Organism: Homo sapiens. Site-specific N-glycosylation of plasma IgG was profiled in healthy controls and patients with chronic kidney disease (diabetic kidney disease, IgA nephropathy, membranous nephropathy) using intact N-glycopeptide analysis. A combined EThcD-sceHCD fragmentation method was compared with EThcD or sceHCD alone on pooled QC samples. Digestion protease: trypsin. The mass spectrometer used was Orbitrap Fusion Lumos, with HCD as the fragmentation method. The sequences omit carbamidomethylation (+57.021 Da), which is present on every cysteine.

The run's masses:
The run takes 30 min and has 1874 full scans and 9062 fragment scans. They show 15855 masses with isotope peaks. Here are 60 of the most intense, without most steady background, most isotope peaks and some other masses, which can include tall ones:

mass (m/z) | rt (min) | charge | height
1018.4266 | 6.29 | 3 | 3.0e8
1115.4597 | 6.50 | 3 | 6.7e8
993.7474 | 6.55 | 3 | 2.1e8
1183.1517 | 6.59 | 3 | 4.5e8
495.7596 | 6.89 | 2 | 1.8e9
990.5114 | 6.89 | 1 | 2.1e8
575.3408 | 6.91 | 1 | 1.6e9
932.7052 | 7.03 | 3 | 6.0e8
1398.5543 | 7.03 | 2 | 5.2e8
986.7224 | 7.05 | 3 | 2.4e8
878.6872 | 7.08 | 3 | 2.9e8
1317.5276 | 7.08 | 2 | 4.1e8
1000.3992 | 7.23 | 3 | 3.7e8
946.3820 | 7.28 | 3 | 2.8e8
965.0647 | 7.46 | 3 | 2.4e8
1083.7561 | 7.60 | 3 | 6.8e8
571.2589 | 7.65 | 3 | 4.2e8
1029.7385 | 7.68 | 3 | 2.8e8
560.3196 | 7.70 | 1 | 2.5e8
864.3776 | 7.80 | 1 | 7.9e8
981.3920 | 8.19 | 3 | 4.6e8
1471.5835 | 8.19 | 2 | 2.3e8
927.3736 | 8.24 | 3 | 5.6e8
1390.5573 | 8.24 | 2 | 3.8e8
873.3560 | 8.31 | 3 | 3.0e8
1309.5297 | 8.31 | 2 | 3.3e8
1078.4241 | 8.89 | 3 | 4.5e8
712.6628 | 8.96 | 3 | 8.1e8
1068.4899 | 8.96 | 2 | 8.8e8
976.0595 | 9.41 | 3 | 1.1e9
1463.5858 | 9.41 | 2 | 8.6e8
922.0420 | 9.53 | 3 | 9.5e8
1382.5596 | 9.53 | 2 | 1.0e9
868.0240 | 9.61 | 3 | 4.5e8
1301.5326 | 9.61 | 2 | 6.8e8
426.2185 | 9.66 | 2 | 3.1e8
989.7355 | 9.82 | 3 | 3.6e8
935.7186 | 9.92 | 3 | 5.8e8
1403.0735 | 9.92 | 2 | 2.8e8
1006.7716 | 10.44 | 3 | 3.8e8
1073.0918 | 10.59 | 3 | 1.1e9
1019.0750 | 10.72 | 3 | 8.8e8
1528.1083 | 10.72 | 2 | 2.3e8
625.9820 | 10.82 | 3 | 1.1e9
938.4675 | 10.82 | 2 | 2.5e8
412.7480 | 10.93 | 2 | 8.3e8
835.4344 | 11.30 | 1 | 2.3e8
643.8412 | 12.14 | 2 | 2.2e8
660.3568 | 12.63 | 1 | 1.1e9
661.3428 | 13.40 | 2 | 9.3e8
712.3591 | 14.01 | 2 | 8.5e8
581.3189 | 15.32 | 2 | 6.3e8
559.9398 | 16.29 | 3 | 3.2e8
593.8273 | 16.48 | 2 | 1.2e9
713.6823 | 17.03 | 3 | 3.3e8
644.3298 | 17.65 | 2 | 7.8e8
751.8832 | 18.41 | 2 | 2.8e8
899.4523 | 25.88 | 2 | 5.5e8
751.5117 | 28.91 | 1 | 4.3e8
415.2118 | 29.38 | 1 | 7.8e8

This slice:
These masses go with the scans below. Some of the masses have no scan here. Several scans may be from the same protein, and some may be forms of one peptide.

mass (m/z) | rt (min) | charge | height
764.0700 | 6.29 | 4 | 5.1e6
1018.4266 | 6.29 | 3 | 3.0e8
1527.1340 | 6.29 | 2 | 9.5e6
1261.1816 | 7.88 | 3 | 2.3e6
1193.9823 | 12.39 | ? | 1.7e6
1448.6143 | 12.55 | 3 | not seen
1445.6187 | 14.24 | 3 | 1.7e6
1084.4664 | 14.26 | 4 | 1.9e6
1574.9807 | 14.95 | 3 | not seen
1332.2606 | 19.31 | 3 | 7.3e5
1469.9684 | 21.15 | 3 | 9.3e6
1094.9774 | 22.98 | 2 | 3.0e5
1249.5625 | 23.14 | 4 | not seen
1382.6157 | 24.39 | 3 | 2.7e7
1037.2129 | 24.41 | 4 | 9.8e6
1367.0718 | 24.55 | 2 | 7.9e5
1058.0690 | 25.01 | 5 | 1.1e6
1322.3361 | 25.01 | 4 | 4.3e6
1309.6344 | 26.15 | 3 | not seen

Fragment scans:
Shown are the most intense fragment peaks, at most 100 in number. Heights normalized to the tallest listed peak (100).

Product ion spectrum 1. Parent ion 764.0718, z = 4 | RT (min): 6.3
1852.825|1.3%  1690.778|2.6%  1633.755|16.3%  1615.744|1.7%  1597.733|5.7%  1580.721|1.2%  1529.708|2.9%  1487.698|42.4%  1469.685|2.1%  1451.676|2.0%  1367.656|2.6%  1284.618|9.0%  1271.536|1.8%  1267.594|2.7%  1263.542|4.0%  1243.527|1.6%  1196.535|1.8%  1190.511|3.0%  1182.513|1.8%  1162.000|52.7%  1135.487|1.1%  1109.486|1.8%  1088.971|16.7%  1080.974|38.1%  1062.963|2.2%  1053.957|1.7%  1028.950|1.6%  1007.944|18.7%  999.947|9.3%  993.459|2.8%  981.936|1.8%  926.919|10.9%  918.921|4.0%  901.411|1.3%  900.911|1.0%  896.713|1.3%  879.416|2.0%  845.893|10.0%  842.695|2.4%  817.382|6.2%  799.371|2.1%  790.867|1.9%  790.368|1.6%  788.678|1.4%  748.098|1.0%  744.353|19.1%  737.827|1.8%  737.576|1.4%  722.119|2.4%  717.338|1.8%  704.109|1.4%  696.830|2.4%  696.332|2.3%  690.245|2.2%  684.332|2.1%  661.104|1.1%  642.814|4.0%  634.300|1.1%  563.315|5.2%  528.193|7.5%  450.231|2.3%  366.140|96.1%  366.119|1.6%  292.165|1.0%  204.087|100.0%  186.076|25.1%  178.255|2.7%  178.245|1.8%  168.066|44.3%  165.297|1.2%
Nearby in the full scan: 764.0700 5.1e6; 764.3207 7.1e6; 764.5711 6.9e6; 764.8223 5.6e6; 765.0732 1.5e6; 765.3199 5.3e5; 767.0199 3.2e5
Explained peaks:
y4	450.231
y5	563.315
y8	879.416
y9	993.459
b2	292.165
b7-H2O	817.382
ox HexNAc-2H2O	168.066
ox HexNAc-H2O	186.076
ox HexNAc	204.087
ox HexHexNAc	366.140
ox Hex2HexNAc	528.193
Y0^2	642.814
Y1^2	744.353
Y2^2	845.893
Y2+Fuc^2	918.921
Y3^2	926.919
Y4^2	1007.944
Y5^2	1088.971
Y0	1284.618
Y1	1487.698
Y1+Fuc	1633.755
Y2	1690.778
Y3	1852.825
Best candidate: YKN(+1768.64)NSDISSTR
Reliability: 90%
From: Immunoglobulin heavy constant mu (IGHM, P01871)

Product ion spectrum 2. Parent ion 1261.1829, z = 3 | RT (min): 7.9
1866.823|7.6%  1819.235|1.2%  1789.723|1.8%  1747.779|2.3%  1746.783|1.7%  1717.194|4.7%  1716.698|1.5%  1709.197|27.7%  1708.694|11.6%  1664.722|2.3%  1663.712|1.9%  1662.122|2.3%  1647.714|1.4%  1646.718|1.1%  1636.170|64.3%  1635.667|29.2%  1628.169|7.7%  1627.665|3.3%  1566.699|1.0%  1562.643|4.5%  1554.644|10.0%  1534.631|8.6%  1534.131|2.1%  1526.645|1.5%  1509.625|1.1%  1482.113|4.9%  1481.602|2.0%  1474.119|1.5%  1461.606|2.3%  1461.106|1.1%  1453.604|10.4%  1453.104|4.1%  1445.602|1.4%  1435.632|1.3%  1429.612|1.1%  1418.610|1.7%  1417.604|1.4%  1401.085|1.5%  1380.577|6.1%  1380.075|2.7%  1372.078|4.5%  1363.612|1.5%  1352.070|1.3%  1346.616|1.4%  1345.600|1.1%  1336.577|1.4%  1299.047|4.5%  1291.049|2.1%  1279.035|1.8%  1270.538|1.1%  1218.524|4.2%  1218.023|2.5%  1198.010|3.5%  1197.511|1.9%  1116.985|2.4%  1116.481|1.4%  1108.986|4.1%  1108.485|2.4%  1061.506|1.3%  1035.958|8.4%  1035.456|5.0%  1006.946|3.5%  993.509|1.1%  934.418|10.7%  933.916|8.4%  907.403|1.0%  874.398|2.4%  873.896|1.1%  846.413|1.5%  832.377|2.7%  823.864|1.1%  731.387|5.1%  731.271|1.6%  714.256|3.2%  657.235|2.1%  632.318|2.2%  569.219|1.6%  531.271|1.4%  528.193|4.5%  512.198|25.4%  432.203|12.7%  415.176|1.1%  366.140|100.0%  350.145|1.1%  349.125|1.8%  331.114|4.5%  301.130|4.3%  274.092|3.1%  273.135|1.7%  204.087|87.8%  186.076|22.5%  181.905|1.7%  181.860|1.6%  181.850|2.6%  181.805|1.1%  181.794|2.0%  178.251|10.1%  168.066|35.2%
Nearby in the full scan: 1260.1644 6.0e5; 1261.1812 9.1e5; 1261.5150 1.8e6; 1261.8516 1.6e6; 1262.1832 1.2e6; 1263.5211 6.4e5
Explained peaks:
y3	432.203
y4	531.271
y5	632.318
y6	731.387
y7	846.413
y9	1061.506
b2	301.130
y3-NH3	415.176
a2	273.135
ox HexNAc-2H2O	168.066
ox HexNAc-H2O	186.076
ox HexNAc	204.087
ox HexHexNAc	366.140
ox HexHexNAcFuc	512.198
ox Hex2HexNAc	528.193
Y0^2	832.377
Y1^2	933.916
Y1+Fuc^2	1006.946
Y2^2	1035.456
Y2+Fuc^2	1108.485
Y4^2	1197.511
Y1	1866.823
Y1^2+i	934.418
Y2^2+i	1035.958
Y2+Fuc^2+i	1108.986
Y4^2+i	1198.010
Best candidate: HYTNSSQDVTVPCR, glycosylated (about 2118 Da of glycan, composition uncertain)
Reliability: 90%
From: Immunoglobulin alpha-2 heavy chain (P0DOX2) (or a close relative)

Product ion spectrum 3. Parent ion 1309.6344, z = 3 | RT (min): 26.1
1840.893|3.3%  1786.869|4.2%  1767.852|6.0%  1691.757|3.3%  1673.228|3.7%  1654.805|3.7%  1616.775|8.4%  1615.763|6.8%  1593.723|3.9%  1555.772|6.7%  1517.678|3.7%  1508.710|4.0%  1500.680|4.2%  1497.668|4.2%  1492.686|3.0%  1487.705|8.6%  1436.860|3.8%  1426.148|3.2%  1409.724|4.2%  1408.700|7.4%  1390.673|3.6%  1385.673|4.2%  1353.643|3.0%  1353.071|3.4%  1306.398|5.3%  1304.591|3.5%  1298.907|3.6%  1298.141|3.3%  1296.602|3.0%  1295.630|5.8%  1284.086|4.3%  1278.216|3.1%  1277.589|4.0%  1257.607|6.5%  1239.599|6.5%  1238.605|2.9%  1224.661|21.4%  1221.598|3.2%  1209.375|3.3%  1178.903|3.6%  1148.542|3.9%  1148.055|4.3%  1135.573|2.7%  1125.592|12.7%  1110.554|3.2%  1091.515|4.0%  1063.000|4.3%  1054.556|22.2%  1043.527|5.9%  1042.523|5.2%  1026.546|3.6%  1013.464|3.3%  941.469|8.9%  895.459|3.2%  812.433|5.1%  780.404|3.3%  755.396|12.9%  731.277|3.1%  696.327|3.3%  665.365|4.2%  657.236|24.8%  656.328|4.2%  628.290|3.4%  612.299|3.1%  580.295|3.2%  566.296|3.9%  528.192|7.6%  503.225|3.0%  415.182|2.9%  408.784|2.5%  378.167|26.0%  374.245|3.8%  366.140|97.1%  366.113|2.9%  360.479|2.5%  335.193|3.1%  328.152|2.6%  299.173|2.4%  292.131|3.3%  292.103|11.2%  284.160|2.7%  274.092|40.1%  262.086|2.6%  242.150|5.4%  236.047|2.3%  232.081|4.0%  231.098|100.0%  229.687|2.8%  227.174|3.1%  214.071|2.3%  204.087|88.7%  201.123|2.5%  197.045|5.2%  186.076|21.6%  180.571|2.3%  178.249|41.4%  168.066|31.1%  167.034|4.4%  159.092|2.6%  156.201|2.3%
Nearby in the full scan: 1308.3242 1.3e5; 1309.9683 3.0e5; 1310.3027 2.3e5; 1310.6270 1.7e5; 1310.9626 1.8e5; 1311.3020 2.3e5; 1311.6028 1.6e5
Explained peaks:
y2	231.098
y3	378.167
y8	895.459
y9	1042.523
y14	1487.705
y15	1615.763
b2	242.150
b6	656.328
b7	755.396
b8	941.469
b9	1054.556
b10	1125.592
b11	1224.661
y17-H2O	1767.852
FSG internal	292.131
GIQ internal	299.173
FLL internal	374.245
VGEE internal	415.182
immonium W	159.092
y9+i	1043.527
y15+i	1616.775
Best candidate: LQVGEEVWLAVNDYYDM(+15.99)VGIQGSDSVFSGFLLFPD with an M+1 precursor
Reliability: 90%
From: Complement C1q subcomponent subunit C (C1QC, P02747)

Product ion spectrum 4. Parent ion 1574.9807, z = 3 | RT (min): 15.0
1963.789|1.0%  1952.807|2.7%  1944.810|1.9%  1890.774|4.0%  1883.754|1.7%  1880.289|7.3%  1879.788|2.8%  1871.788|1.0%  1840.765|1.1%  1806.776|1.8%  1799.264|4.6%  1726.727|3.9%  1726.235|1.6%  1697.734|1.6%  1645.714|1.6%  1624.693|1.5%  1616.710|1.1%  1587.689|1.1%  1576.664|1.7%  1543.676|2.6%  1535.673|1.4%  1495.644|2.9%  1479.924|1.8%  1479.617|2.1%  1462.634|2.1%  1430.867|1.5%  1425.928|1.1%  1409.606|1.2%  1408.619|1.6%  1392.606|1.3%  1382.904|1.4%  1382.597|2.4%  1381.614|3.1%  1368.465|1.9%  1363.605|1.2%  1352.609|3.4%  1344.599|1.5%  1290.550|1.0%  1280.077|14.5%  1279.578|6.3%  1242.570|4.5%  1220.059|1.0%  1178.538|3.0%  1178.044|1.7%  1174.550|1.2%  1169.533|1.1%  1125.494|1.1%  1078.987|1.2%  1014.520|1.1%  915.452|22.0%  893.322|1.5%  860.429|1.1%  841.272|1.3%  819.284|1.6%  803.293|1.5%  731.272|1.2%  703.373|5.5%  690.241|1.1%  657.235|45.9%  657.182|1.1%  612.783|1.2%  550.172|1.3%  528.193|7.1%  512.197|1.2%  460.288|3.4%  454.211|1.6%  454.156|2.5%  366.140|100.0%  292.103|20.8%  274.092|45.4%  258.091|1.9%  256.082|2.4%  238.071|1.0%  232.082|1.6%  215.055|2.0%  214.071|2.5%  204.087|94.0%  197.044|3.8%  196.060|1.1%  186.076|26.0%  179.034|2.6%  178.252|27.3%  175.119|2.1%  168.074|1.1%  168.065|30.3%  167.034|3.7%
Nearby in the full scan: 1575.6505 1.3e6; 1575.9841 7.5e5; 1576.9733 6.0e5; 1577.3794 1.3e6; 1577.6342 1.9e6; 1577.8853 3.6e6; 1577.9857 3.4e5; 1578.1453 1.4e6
Explained peaks:
y1	175.119
y4	460.288
y6	703.373
y8	915.452
y9	1014.520
y10	1174.550
y12	1408.619
y13	1495.644
b8	860.429
ox HexNAc-2H2O	168.065
ox HexNAc-H2O	186.076
ox HexNAc	204.087
ox NeuAc-H2O	274.092
ox NeuAc	292.103
ox HexHexNAc	366.140
ox HexHexNAcFuc	512.197
ox Hex2HexNAc	528.193
ox HexHexNAcNeuAc	657.235
Y0^2	1178.044
Y1^2	1279.578
Y1+Fuc^2	1352.609
Y0^2+i	1178.538
Y1^2+i	1280.077
Best candidate: GLTFQQNASSM(+15.99)CVPDQDTAIR plus an N-glycan near 2368 Da; its composition is open
Reliability: 90%
From: Immunoglobulin heavy constant mu (IGHM, P01871) (or a close relative)

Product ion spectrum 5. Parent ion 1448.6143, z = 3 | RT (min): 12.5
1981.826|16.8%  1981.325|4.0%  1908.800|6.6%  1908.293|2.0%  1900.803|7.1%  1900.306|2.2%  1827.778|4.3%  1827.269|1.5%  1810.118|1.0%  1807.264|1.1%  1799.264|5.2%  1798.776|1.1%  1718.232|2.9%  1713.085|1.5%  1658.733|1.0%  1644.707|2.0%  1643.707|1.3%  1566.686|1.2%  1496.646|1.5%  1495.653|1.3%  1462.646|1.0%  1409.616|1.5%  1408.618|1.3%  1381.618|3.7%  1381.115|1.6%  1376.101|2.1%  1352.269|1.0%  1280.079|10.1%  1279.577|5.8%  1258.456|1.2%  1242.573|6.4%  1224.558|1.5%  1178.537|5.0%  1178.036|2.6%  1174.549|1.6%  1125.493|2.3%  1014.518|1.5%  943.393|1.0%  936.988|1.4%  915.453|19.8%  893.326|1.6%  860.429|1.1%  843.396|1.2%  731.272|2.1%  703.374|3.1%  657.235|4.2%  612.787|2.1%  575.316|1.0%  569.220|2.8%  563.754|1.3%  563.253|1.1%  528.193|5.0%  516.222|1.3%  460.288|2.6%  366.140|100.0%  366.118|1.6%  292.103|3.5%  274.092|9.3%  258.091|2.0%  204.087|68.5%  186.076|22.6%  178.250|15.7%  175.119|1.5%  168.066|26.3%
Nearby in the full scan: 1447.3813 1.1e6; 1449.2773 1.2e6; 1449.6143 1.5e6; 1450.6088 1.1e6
Explained peaks:
y1	175.119
y4	460.288
y5	575.316
y6	703.374
y8	915.453
y9	1014.518
y10	1174.549
y12	1408.618
y13	1495.653
y14	1566.686
b8	860.429
b8-NH3	843.396
ox HexNAc-2H2O	168.066
ox HexNAc-H2O	186.076
ox HexNAc	204.087
ox HexHexNAc	366.140
ox Hex2HexNAc	528.193
Y0^2	1178.036
Y1^2	1279.577
Y2^2	1381.115
Y0^2+i	1178.537
Y1^2+i	1280.079
Y2^2+i	1381.618
y12+i	1409.616
y13+i	1496.646
Best candidate: GLTFQQNASSM(+15.99)CVPDQDTAIR carrying about 1988 Da of N-glycan of unsettled composition, taking the precursor as the M+1 isotope peak
Reliability: 90%
From: Immunoglobulin heavy constant mu (IGHM, P01871) (or a close relative)

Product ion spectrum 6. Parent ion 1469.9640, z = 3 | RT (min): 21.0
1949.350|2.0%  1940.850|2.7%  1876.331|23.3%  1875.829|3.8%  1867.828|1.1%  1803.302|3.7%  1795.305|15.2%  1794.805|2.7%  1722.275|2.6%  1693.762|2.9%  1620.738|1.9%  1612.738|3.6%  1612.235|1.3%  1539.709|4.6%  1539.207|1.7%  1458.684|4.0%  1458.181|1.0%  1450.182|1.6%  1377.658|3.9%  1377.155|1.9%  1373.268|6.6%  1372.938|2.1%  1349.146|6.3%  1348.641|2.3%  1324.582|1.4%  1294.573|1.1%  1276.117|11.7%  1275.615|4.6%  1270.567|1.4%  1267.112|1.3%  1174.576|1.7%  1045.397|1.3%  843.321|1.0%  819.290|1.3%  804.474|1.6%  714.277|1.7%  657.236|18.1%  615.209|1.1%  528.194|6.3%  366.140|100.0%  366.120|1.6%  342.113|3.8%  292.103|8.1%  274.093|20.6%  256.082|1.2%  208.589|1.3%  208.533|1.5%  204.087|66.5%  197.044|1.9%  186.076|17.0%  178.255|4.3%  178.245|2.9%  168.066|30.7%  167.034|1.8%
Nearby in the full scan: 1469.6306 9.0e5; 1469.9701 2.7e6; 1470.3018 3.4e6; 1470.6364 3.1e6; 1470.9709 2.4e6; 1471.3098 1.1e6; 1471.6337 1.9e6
Explained peaks:
y2	342.113
y5	615.209
y6	714.277
y7	843.321
y9	1045.397
b8	804.474
ox HexNAc-2H2O	168.066
ox HexNAc-H2O	186.076
ox HexNAc	204.087
ox NeuAc-H2O	274.093
ox NeuAc	292.103
ox HexHexNAc	366.140
ox Hex2HexNAc	528.194
ox HexHexNAcNeuAc	657.236
Y1^2	1275.615
Y1+Fuc^2	1348.641
Y2^2	1377.155
Y2+Fuc^2	1450.182
Y3^2	1458.181
Y4^2	1539.207
Y1^2+i	1276.117
Y1+Fuc^2+i	1349.146
Y2^2+i	1377.658
Y3^2+i	1458.684
Y4^2+i	1539.709
Best candidate: LAGKPTHVN(+2059.73)VSVVMAEVDGTCY with an M+1 precursor
Reliability: 90%
From: Isoform 1 of Immunoglobulin heavy constant alpha 1 (IGHA1, P01876-1)

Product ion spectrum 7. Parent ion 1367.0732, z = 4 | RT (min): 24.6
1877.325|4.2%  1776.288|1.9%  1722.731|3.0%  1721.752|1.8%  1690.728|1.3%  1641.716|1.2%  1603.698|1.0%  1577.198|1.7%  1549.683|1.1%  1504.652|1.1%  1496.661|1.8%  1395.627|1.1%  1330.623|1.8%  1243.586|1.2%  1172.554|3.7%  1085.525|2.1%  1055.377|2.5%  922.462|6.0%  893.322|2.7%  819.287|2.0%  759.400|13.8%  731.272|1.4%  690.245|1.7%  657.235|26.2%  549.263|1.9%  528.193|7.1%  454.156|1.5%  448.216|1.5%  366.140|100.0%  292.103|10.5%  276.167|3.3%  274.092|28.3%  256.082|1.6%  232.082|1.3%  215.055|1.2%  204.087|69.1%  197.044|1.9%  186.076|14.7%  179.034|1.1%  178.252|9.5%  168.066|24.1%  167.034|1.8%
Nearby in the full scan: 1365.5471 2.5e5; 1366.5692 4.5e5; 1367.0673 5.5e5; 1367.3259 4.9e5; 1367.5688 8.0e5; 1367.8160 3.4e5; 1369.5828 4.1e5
Explained peaks: no ion series assigned
Best candidate: unknown

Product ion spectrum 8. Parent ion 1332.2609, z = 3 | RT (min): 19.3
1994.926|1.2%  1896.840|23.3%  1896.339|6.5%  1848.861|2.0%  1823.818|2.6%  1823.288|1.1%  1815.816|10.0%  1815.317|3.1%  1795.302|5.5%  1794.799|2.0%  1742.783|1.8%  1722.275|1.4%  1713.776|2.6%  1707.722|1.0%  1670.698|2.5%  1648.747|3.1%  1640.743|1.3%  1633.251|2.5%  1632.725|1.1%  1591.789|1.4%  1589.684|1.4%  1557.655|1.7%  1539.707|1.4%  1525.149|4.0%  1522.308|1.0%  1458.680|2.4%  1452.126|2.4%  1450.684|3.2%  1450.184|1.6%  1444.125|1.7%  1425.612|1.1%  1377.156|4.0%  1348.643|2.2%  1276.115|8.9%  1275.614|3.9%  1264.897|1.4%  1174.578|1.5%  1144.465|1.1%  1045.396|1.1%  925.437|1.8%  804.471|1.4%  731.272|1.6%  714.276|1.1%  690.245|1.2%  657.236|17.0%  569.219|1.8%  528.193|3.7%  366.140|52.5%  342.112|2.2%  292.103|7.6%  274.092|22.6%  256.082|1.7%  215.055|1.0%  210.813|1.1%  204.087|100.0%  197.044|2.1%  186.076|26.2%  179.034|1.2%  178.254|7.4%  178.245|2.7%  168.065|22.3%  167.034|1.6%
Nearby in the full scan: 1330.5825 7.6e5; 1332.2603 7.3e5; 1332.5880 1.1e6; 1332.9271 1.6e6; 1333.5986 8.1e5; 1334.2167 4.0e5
Explained peaks:
y2	342.112
y6	714.276
y9	1045.396
y10	1144.465
b8	804.471
ox HexNAc-2H2O	168.065
ox HexNAc-H2O	186.076
ox HexNAc	204.087
ox HexHexNAc	366.140
ox Hex2HexNAc	528.193
Y1^2	1275.614
Y1+Fuc^2	1348.643
Y2^2	1377.156
Y2+Fuc^2	1450.184
Y1^2+i	1276.115
Y2+Fuc^2+i	1450.684
Best candidate: LAGKPTHVNVSVVMAEVDGTCY plus an N-glycan near 1648 Da; its composition is open
Reliability: 90%
From: Isoform 1 of Immunoglobulin heavy constant alpha 1 (IGHA1, P01876-1)

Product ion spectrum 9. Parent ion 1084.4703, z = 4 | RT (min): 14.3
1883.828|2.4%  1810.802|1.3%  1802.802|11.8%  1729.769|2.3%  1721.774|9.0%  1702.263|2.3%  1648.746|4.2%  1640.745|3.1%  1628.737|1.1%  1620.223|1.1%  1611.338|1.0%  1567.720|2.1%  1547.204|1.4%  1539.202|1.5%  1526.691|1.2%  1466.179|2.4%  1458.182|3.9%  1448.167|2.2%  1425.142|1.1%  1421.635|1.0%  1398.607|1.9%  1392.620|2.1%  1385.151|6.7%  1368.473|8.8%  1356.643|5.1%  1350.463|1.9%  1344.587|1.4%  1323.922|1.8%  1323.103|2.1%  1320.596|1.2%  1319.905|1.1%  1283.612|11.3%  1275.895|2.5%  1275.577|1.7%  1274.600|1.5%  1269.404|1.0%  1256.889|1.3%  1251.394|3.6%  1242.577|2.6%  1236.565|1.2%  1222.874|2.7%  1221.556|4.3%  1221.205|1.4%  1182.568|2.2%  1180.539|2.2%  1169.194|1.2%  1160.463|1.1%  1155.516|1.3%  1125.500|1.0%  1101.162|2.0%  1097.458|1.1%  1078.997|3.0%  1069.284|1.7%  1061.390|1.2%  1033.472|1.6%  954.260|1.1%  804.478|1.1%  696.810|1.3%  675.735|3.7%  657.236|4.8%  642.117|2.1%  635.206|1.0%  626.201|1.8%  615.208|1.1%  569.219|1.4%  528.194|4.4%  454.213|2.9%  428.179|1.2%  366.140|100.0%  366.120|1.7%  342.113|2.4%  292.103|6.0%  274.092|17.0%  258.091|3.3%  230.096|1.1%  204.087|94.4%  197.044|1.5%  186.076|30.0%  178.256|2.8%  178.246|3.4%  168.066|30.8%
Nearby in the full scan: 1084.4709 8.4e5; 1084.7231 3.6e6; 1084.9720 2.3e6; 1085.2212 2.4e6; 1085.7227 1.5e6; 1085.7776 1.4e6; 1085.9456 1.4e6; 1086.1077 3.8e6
Explained peaks:
y2	342.113
y5	615.208
y9	1061.390
y10	1160.463
b8	804.478
y15-H2O	1640.745
ox HexNAc-2H2O	168.066
ox HexNAc-H2O	186.076
ox HexNAc	204.087
ox HexHexNAc	366.140
ox Hex2HexNAc	528.194
Y1^2	1283.612
Y1+Fuc^2	1356.643
Y2^2	1385.151
Y2+Fuc^2	1458.182
Y3^2	1466.179
Y4^2	1547.204
Best candidate: LAGKPTHVNVSVVM(+15.99)AEVDGTCY carrying about 1972 Da of N-glycan of unsettled composition
Reliability: 90%
From: Isoform 1 of Immunoglobulin heavy constant alpha 1 (IGHA1, P01876-1)

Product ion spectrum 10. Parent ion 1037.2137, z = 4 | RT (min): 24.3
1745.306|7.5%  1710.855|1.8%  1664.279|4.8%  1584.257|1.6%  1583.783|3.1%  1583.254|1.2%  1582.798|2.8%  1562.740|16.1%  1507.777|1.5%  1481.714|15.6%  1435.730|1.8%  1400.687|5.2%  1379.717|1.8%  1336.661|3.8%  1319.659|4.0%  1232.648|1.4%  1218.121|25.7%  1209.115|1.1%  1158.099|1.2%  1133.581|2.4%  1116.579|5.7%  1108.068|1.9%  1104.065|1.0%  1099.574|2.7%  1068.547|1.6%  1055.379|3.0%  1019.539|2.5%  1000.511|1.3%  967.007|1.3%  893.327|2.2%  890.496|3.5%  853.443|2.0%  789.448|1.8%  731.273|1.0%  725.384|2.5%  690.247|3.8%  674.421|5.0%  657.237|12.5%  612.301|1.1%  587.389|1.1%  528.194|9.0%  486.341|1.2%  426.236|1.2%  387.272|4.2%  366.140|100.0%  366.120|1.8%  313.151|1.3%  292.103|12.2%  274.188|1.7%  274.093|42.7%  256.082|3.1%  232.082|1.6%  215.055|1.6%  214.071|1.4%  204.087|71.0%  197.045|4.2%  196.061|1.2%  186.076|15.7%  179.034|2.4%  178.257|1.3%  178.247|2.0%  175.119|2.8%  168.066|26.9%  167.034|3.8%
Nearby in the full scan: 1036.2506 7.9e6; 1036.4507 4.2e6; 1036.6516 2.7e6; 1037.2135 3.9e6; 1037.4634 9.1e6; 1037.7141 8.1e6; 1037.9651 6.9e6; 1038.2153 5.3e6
Explained peaks:
y1	175.119
y2	274.188
y3	387.272
y4	486.341
y5	587.389
y6	674.421
y7	789.448
y8	890.496
y9	1019.539
y10	1133.581
y11	1232.648
y12	1379.717
y13	1507.777
y17^2	967.007
b6	612.301
b7	725.384
b8	853.443
b9	1000.511
b10	1099.574
ox HexNAc-2H2O	168.066
ox HexNAc-H2O	186.076
ox HexNAc	204.087
ox NeuAc-H2O	274.093
ox NeuAc	292.103
ox HexHexNAc	366.140
ox Hex2HexNAc	528.194
ox HexHexNAcNeuAc	657.237
Y0^2	1116.579
Y1^2	1218.121
Y2^2	1319.659
Y3^2	1400.687
Y4^2	1481.714
Y5^2	1562.740
PTN internal	313.151
PTNL internal	426.236
Best candidate: LDAPTNLQFVN(+1913.68)ETDSTVLVR
Reliability: 90%
From: Fibronectin (FN1, P02751)

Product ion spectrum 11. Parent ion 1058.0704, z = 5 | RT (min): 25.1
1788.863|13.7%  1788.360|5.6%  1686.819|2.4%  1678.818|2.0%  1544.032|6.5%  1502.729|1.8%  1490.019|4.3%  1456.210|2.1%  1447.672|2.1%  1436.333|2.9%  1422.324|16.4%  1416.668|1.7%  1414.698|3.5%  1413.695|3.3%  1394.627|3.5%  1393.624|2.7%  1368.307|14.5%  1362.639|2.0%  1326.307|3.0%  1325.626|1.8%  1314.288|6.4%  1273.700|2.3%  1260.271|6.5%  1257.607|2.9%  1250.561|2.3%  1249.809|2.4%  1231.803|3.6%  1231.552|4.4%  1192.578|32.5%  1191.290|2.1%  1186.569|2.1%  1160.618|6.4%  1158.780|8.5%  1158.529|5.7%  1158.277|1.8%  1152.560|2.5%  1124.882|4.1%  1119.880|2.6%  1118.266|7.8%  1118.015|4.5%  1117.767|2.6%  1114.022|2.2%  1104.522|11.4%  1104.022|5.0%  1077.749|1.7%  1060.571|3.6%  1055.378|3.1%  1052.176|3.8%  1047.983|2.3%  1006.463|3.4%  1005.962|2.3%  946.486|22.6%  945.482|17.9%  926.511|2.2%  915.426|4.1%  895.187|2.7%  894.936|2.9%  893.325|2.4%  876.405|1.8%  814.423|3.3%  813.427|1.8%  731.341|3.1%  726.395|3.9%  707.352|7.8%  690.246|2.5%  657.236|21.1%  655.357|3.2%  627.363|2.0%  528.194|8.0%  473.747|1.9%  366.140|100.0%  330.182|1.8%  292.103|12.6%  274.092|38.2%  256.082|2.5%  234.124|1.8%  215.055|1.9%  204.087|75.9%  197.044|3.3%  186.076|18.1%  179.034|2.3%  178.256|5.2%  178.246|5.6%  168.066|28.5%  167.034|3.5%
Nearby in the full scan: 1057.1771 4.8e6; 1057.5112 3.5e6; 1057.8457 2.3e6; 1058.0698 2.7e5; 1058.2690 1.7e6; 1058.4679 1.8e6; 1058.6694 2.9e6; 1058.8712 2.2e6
Explained peaks:
y6	731.341
y8	915.426
y10	1257.607
y12	1413.695
y12^2	707.352
y14^2	814.423
b6	655.357
b7	726.395
b8	813.427
b9	926.511
b14	1502.729
y26-H2O^2	1447.672
b3-H2O	330.182
a6	627.363
ox HexNAc-2H2O	168.066
ox HexNAc-H2O	186.076
ox HexNAc	204.087
ox NeuAc-H2O	274.092
ox NeuAc	292.103
ox HexHexNAc	366.140
ox Hex2HexNAc	528.194
ox HexHexNAcNeuAc	657.236
Y0^3	1124.882
Y1^3	1192.578
Y2^3	1260.271
Y3^3	1314.288
Y4^3	1368.307
Y5^3	1422.324
Y0^2	1686.819
Y1^2	1788.360
y12+i	1414.698
Y1^2+i	1788.863
Best candidate: FSLLGHASISCTVEN(+1913.68)ETIGVWRPSPPTCEK
Reliability: 90%
From: C4b-binding protein alpha chain (C4BPA, P04003)

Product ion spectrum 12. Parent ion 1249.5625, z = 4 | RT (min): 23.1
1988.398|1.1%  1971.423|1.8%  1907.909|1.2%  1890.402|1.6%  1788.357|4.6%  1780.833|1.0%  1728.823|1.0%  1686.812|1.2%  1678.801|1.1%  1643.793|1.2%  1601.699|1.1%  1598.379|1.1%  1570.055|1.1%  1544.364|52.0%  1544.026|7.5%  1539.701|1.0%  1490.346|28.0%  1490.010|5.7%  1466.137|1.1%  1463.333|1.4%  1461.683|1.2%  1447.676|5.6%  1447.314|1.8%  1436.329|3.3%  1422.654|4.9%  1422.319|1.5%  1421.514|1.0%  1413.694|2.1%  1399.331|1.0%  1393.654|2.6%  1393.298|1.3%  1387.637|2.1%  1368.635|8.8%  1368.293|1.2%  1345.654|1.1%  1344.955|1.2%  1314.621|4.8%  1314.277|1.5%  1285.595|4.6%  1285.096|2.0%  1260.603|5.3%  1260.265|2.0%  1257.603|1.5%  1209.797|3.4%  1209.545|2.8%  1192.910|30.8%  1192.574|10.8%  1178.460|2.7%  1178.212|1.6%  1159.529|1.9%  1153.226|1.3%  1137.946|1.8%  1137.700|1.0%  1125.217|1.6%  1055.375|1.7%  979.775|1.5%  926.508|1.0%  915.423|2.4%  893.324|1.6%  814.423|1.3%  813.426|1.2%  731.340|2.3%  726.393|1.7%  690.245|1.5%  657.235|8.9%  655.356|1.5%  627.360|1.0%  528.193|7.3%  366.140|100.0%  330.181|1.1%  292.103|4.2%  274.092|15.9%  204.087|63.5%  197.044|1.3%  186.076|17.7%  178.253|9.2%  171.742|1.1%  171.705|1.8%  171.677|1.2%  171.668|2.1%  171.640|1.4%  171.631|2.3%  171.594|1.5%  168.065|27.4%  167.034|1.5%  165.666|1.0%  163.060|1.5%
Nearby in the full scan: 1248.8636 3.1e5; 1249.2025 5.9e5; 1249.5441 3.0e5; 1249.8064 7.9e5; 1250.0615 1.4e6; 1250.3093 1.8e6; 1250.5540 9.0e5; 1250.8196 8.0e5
Explained peaks:
y6	731.340
y8	915.423
y10	1257.603
y12	1413.694
y14^2	814.423
b6	655.356
b7	726.393
b8	813.426
b9	926.508
y26-H2O^2	1447.676
b3-H2O	330.181
a6	627.360
ox HexNAc-2H2O	168.065
ox HexNAc-H2O	186.076
ox HexNAc	204.087
ox HexHexNAc	366.140
ox Hex2HexNAc	528.193
Y1^3	1192.574
Y2^3	1260.265
Y3^3	1314.277
Y4^3	1368.293
Y5^3	1422.319
Y0^2	1686.812
Y1^2	1788.357
Y1^3+i	1192.910
Y2^3+i	1260.603
Y3^3+i	1314.621
Y5^3+i	1422.654
Best candidate: FSLLGHASISCTVENETIGVWRPSPPTCEK plus an N-glycan near 1623 Da; its composition is open
Reliability: 90%
From: C4b-binding protein alpha chain (C4BPA, P04003)

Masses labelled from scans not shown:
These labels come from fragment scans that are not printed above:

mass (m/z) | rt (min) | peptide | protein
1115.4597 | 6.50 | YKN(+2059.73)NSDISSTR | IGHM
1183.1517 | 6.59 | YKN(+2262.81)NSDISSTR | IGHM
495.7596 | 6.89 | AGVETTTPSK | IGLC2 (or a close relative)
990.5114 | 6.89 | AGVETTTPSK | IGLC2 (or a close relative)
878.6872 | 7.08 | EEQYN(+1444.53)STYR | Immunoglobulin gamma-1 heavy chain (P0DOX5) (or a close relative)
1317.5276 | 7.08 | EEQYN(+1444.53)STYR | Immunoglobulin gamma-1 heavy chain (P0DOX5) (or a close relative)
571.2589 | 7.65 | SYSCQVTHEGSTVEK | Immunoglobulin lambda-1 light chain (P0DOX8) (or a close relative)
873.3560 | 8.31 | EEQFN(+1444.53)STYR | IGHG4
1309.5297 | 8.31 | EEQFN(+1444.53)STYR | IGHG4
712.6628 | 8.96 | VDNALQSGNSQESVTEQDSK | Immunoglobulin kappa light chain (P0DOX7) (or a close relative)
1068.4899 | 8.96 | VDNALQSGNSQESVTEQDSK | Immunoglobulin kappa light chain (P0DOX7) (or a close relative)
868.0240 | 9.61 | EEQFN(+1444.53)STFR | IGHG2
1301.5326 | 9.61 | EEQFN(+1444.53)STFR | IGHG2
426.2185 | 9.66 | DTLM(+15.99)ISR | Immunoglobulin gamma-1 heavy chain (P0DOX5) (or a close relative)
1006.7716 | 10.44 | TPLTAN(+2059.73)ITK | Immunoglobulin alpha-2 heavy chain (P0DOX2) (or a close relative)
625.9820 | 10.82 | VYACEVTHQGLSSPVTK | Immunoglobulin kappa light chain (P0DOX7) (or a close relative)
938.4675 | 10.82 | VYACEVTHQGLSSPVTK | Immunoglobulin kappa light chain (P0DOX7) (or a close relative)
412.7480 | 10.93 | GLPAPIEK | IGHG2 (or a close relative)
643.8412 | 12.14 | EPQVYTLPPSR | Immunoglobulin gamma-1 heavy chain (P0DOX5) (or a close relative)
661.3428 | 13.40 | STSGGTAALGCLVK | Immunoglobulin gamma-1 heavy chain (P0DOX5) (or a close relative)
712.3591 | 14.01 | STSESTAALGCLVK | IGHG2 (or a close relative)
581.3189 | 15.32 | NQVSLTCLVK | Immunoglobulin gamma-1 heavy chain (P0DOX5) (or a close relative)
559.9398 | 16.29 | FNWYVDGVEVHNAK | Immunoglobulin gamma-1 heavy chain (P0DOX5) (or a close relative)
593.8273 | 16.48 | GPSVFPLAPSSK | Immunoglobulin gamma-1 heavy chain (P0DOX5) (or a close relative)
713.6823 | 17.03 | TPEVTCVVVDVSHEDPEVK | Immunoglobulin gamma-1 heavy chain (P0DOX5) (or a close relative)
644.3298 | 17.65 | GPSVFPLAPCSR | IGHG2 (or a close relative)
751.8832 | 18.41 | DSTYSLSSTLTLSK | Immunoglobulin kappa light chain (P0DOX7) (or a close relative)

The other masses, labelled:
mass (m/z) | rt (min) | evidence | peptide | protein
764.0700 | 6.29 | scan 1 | YKN(+1768.64)NSDISSTR | IGHM
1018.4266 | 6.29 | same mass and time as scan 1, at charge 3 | YKN(+1768.64)NSDISSTR | IGHM
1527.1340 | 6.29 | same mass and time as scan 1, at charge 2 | YKN(+1768.64)NSDISSTR | IGHM
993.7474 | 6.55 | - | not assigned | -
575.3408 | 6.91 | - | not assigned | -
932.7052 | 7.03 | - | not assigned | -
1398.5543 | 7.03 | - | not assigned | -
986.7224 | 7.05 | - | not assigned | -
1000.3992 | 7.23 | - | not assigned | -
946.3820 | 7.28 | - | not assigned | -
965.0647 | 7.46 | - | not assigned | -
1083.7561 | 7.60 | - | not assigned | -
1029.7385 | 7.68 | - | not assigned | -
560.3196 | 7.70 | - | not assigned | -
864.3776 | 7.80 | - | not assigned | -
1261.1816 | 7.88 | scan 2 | HYTNSSQDVTVPCR, glycosylated (about 2118 Da of glycan, composition uncertain) | Immunoglobulin alpha-2 heavy chain (P0DOX2) (or a close relative)
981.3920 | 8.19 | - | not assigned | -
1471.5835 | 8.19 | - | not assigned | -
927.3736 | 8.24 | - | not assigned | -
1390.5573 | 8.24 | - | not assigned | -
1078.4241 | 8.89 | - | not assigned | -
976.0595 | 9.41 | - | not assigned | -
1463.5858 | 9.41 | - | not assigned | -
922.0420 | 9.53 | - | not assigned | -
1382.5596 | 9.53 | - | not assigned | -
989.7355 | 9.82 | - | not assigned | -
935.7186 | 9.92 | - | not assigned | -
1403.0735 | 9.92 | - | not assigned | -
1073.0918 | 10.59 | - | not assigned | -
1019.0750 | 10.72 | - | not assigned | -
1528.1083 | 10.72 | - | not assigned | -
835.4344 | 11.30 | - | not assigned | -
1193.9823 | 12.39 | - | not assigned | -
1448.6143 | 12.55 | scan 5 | GLTFQQNASSM(+15.99)CVPDQDTAIR plus an N-glycan near 1988 Da; its composition is open, taking the precursor as the M+1 isotope peak | IGHM (or a close relative)
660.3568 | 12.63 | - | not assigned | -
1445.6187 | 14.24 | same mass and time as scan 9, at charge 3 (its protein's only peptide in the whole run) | LAGKPTHVNVSVVM(+15.99)AEVDGTCY with an N-glycan of about 1972 Da, composition not settled | IGHA1 (rests on one peptide)
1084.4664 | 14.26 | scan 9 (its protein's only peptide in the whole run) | LAGKPTHVNVSVVM(+15.99)AEVDGTCY, glycosylated (about 1972 Da of glycan, composition uncertain) | IGHA1 (rests on one peptide)
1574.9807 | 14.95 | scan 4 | GLTFQQNASSM(+15.99)CVPDQDTAIR with an N-glycan of about 2368 Da, composition not settled | IGHM (or a close relative)
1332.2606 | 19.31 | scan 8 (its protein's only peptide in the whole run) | LAGKPTHVNVSVVMAEVDGTCY with an N-glycan of about 1648 Da, composition not settled | IGHA1 (rests on one peptide)
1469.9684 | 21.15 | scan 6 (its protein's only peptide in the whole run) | LAGKPTHVN(+2059.73)VSVVMAEVDGTCY with an M+1 precursor | IGHA1 (rests on one peptide)
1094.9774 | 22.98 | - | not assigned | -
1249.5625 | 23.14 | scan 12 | FSLLGHASISCTVENETIGVWRPSPPTCEK carrying about 1623 Da of N-glycan of unsettled composition | C4BPA
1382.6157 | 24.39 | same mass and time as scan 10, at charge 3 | LDAPTNLQFVN(+1913.68)ETDSTVLVR | FN1
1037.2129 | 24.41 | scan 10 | LDAPTNLQFVN(+1913.68)ETDSTVLVR | FN1
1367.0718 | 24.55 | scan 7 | not assigned | -
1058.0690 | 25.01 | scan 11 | FSLLGHASISCTVEN(+1913.68)ETIGVWRPSPPTCEK | C4BPA
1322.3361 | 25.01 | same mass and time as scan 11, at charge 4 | FSLLGHASISCTVEN(+1913.68)ETIGVWRPSPPTCEK | C4BPA
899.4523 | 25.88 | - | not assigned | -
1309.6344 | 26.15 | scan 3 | LQVGEEVWLAVNDYYDM(+15.99)VGIQGSDSVFSGFLLFPD with an M+1 precursor | C1QC
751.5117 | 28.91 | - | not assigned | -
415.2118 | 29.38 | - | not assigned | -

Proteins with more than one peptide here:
- Scans 1, 4 and 5: 2 peptides of Immunoglobulin heavy constant mu (IGHM, P01871). These scans cover residues 44-54 and 203-223 of its 474 residues. 1 of the peptides could also come from a close relative.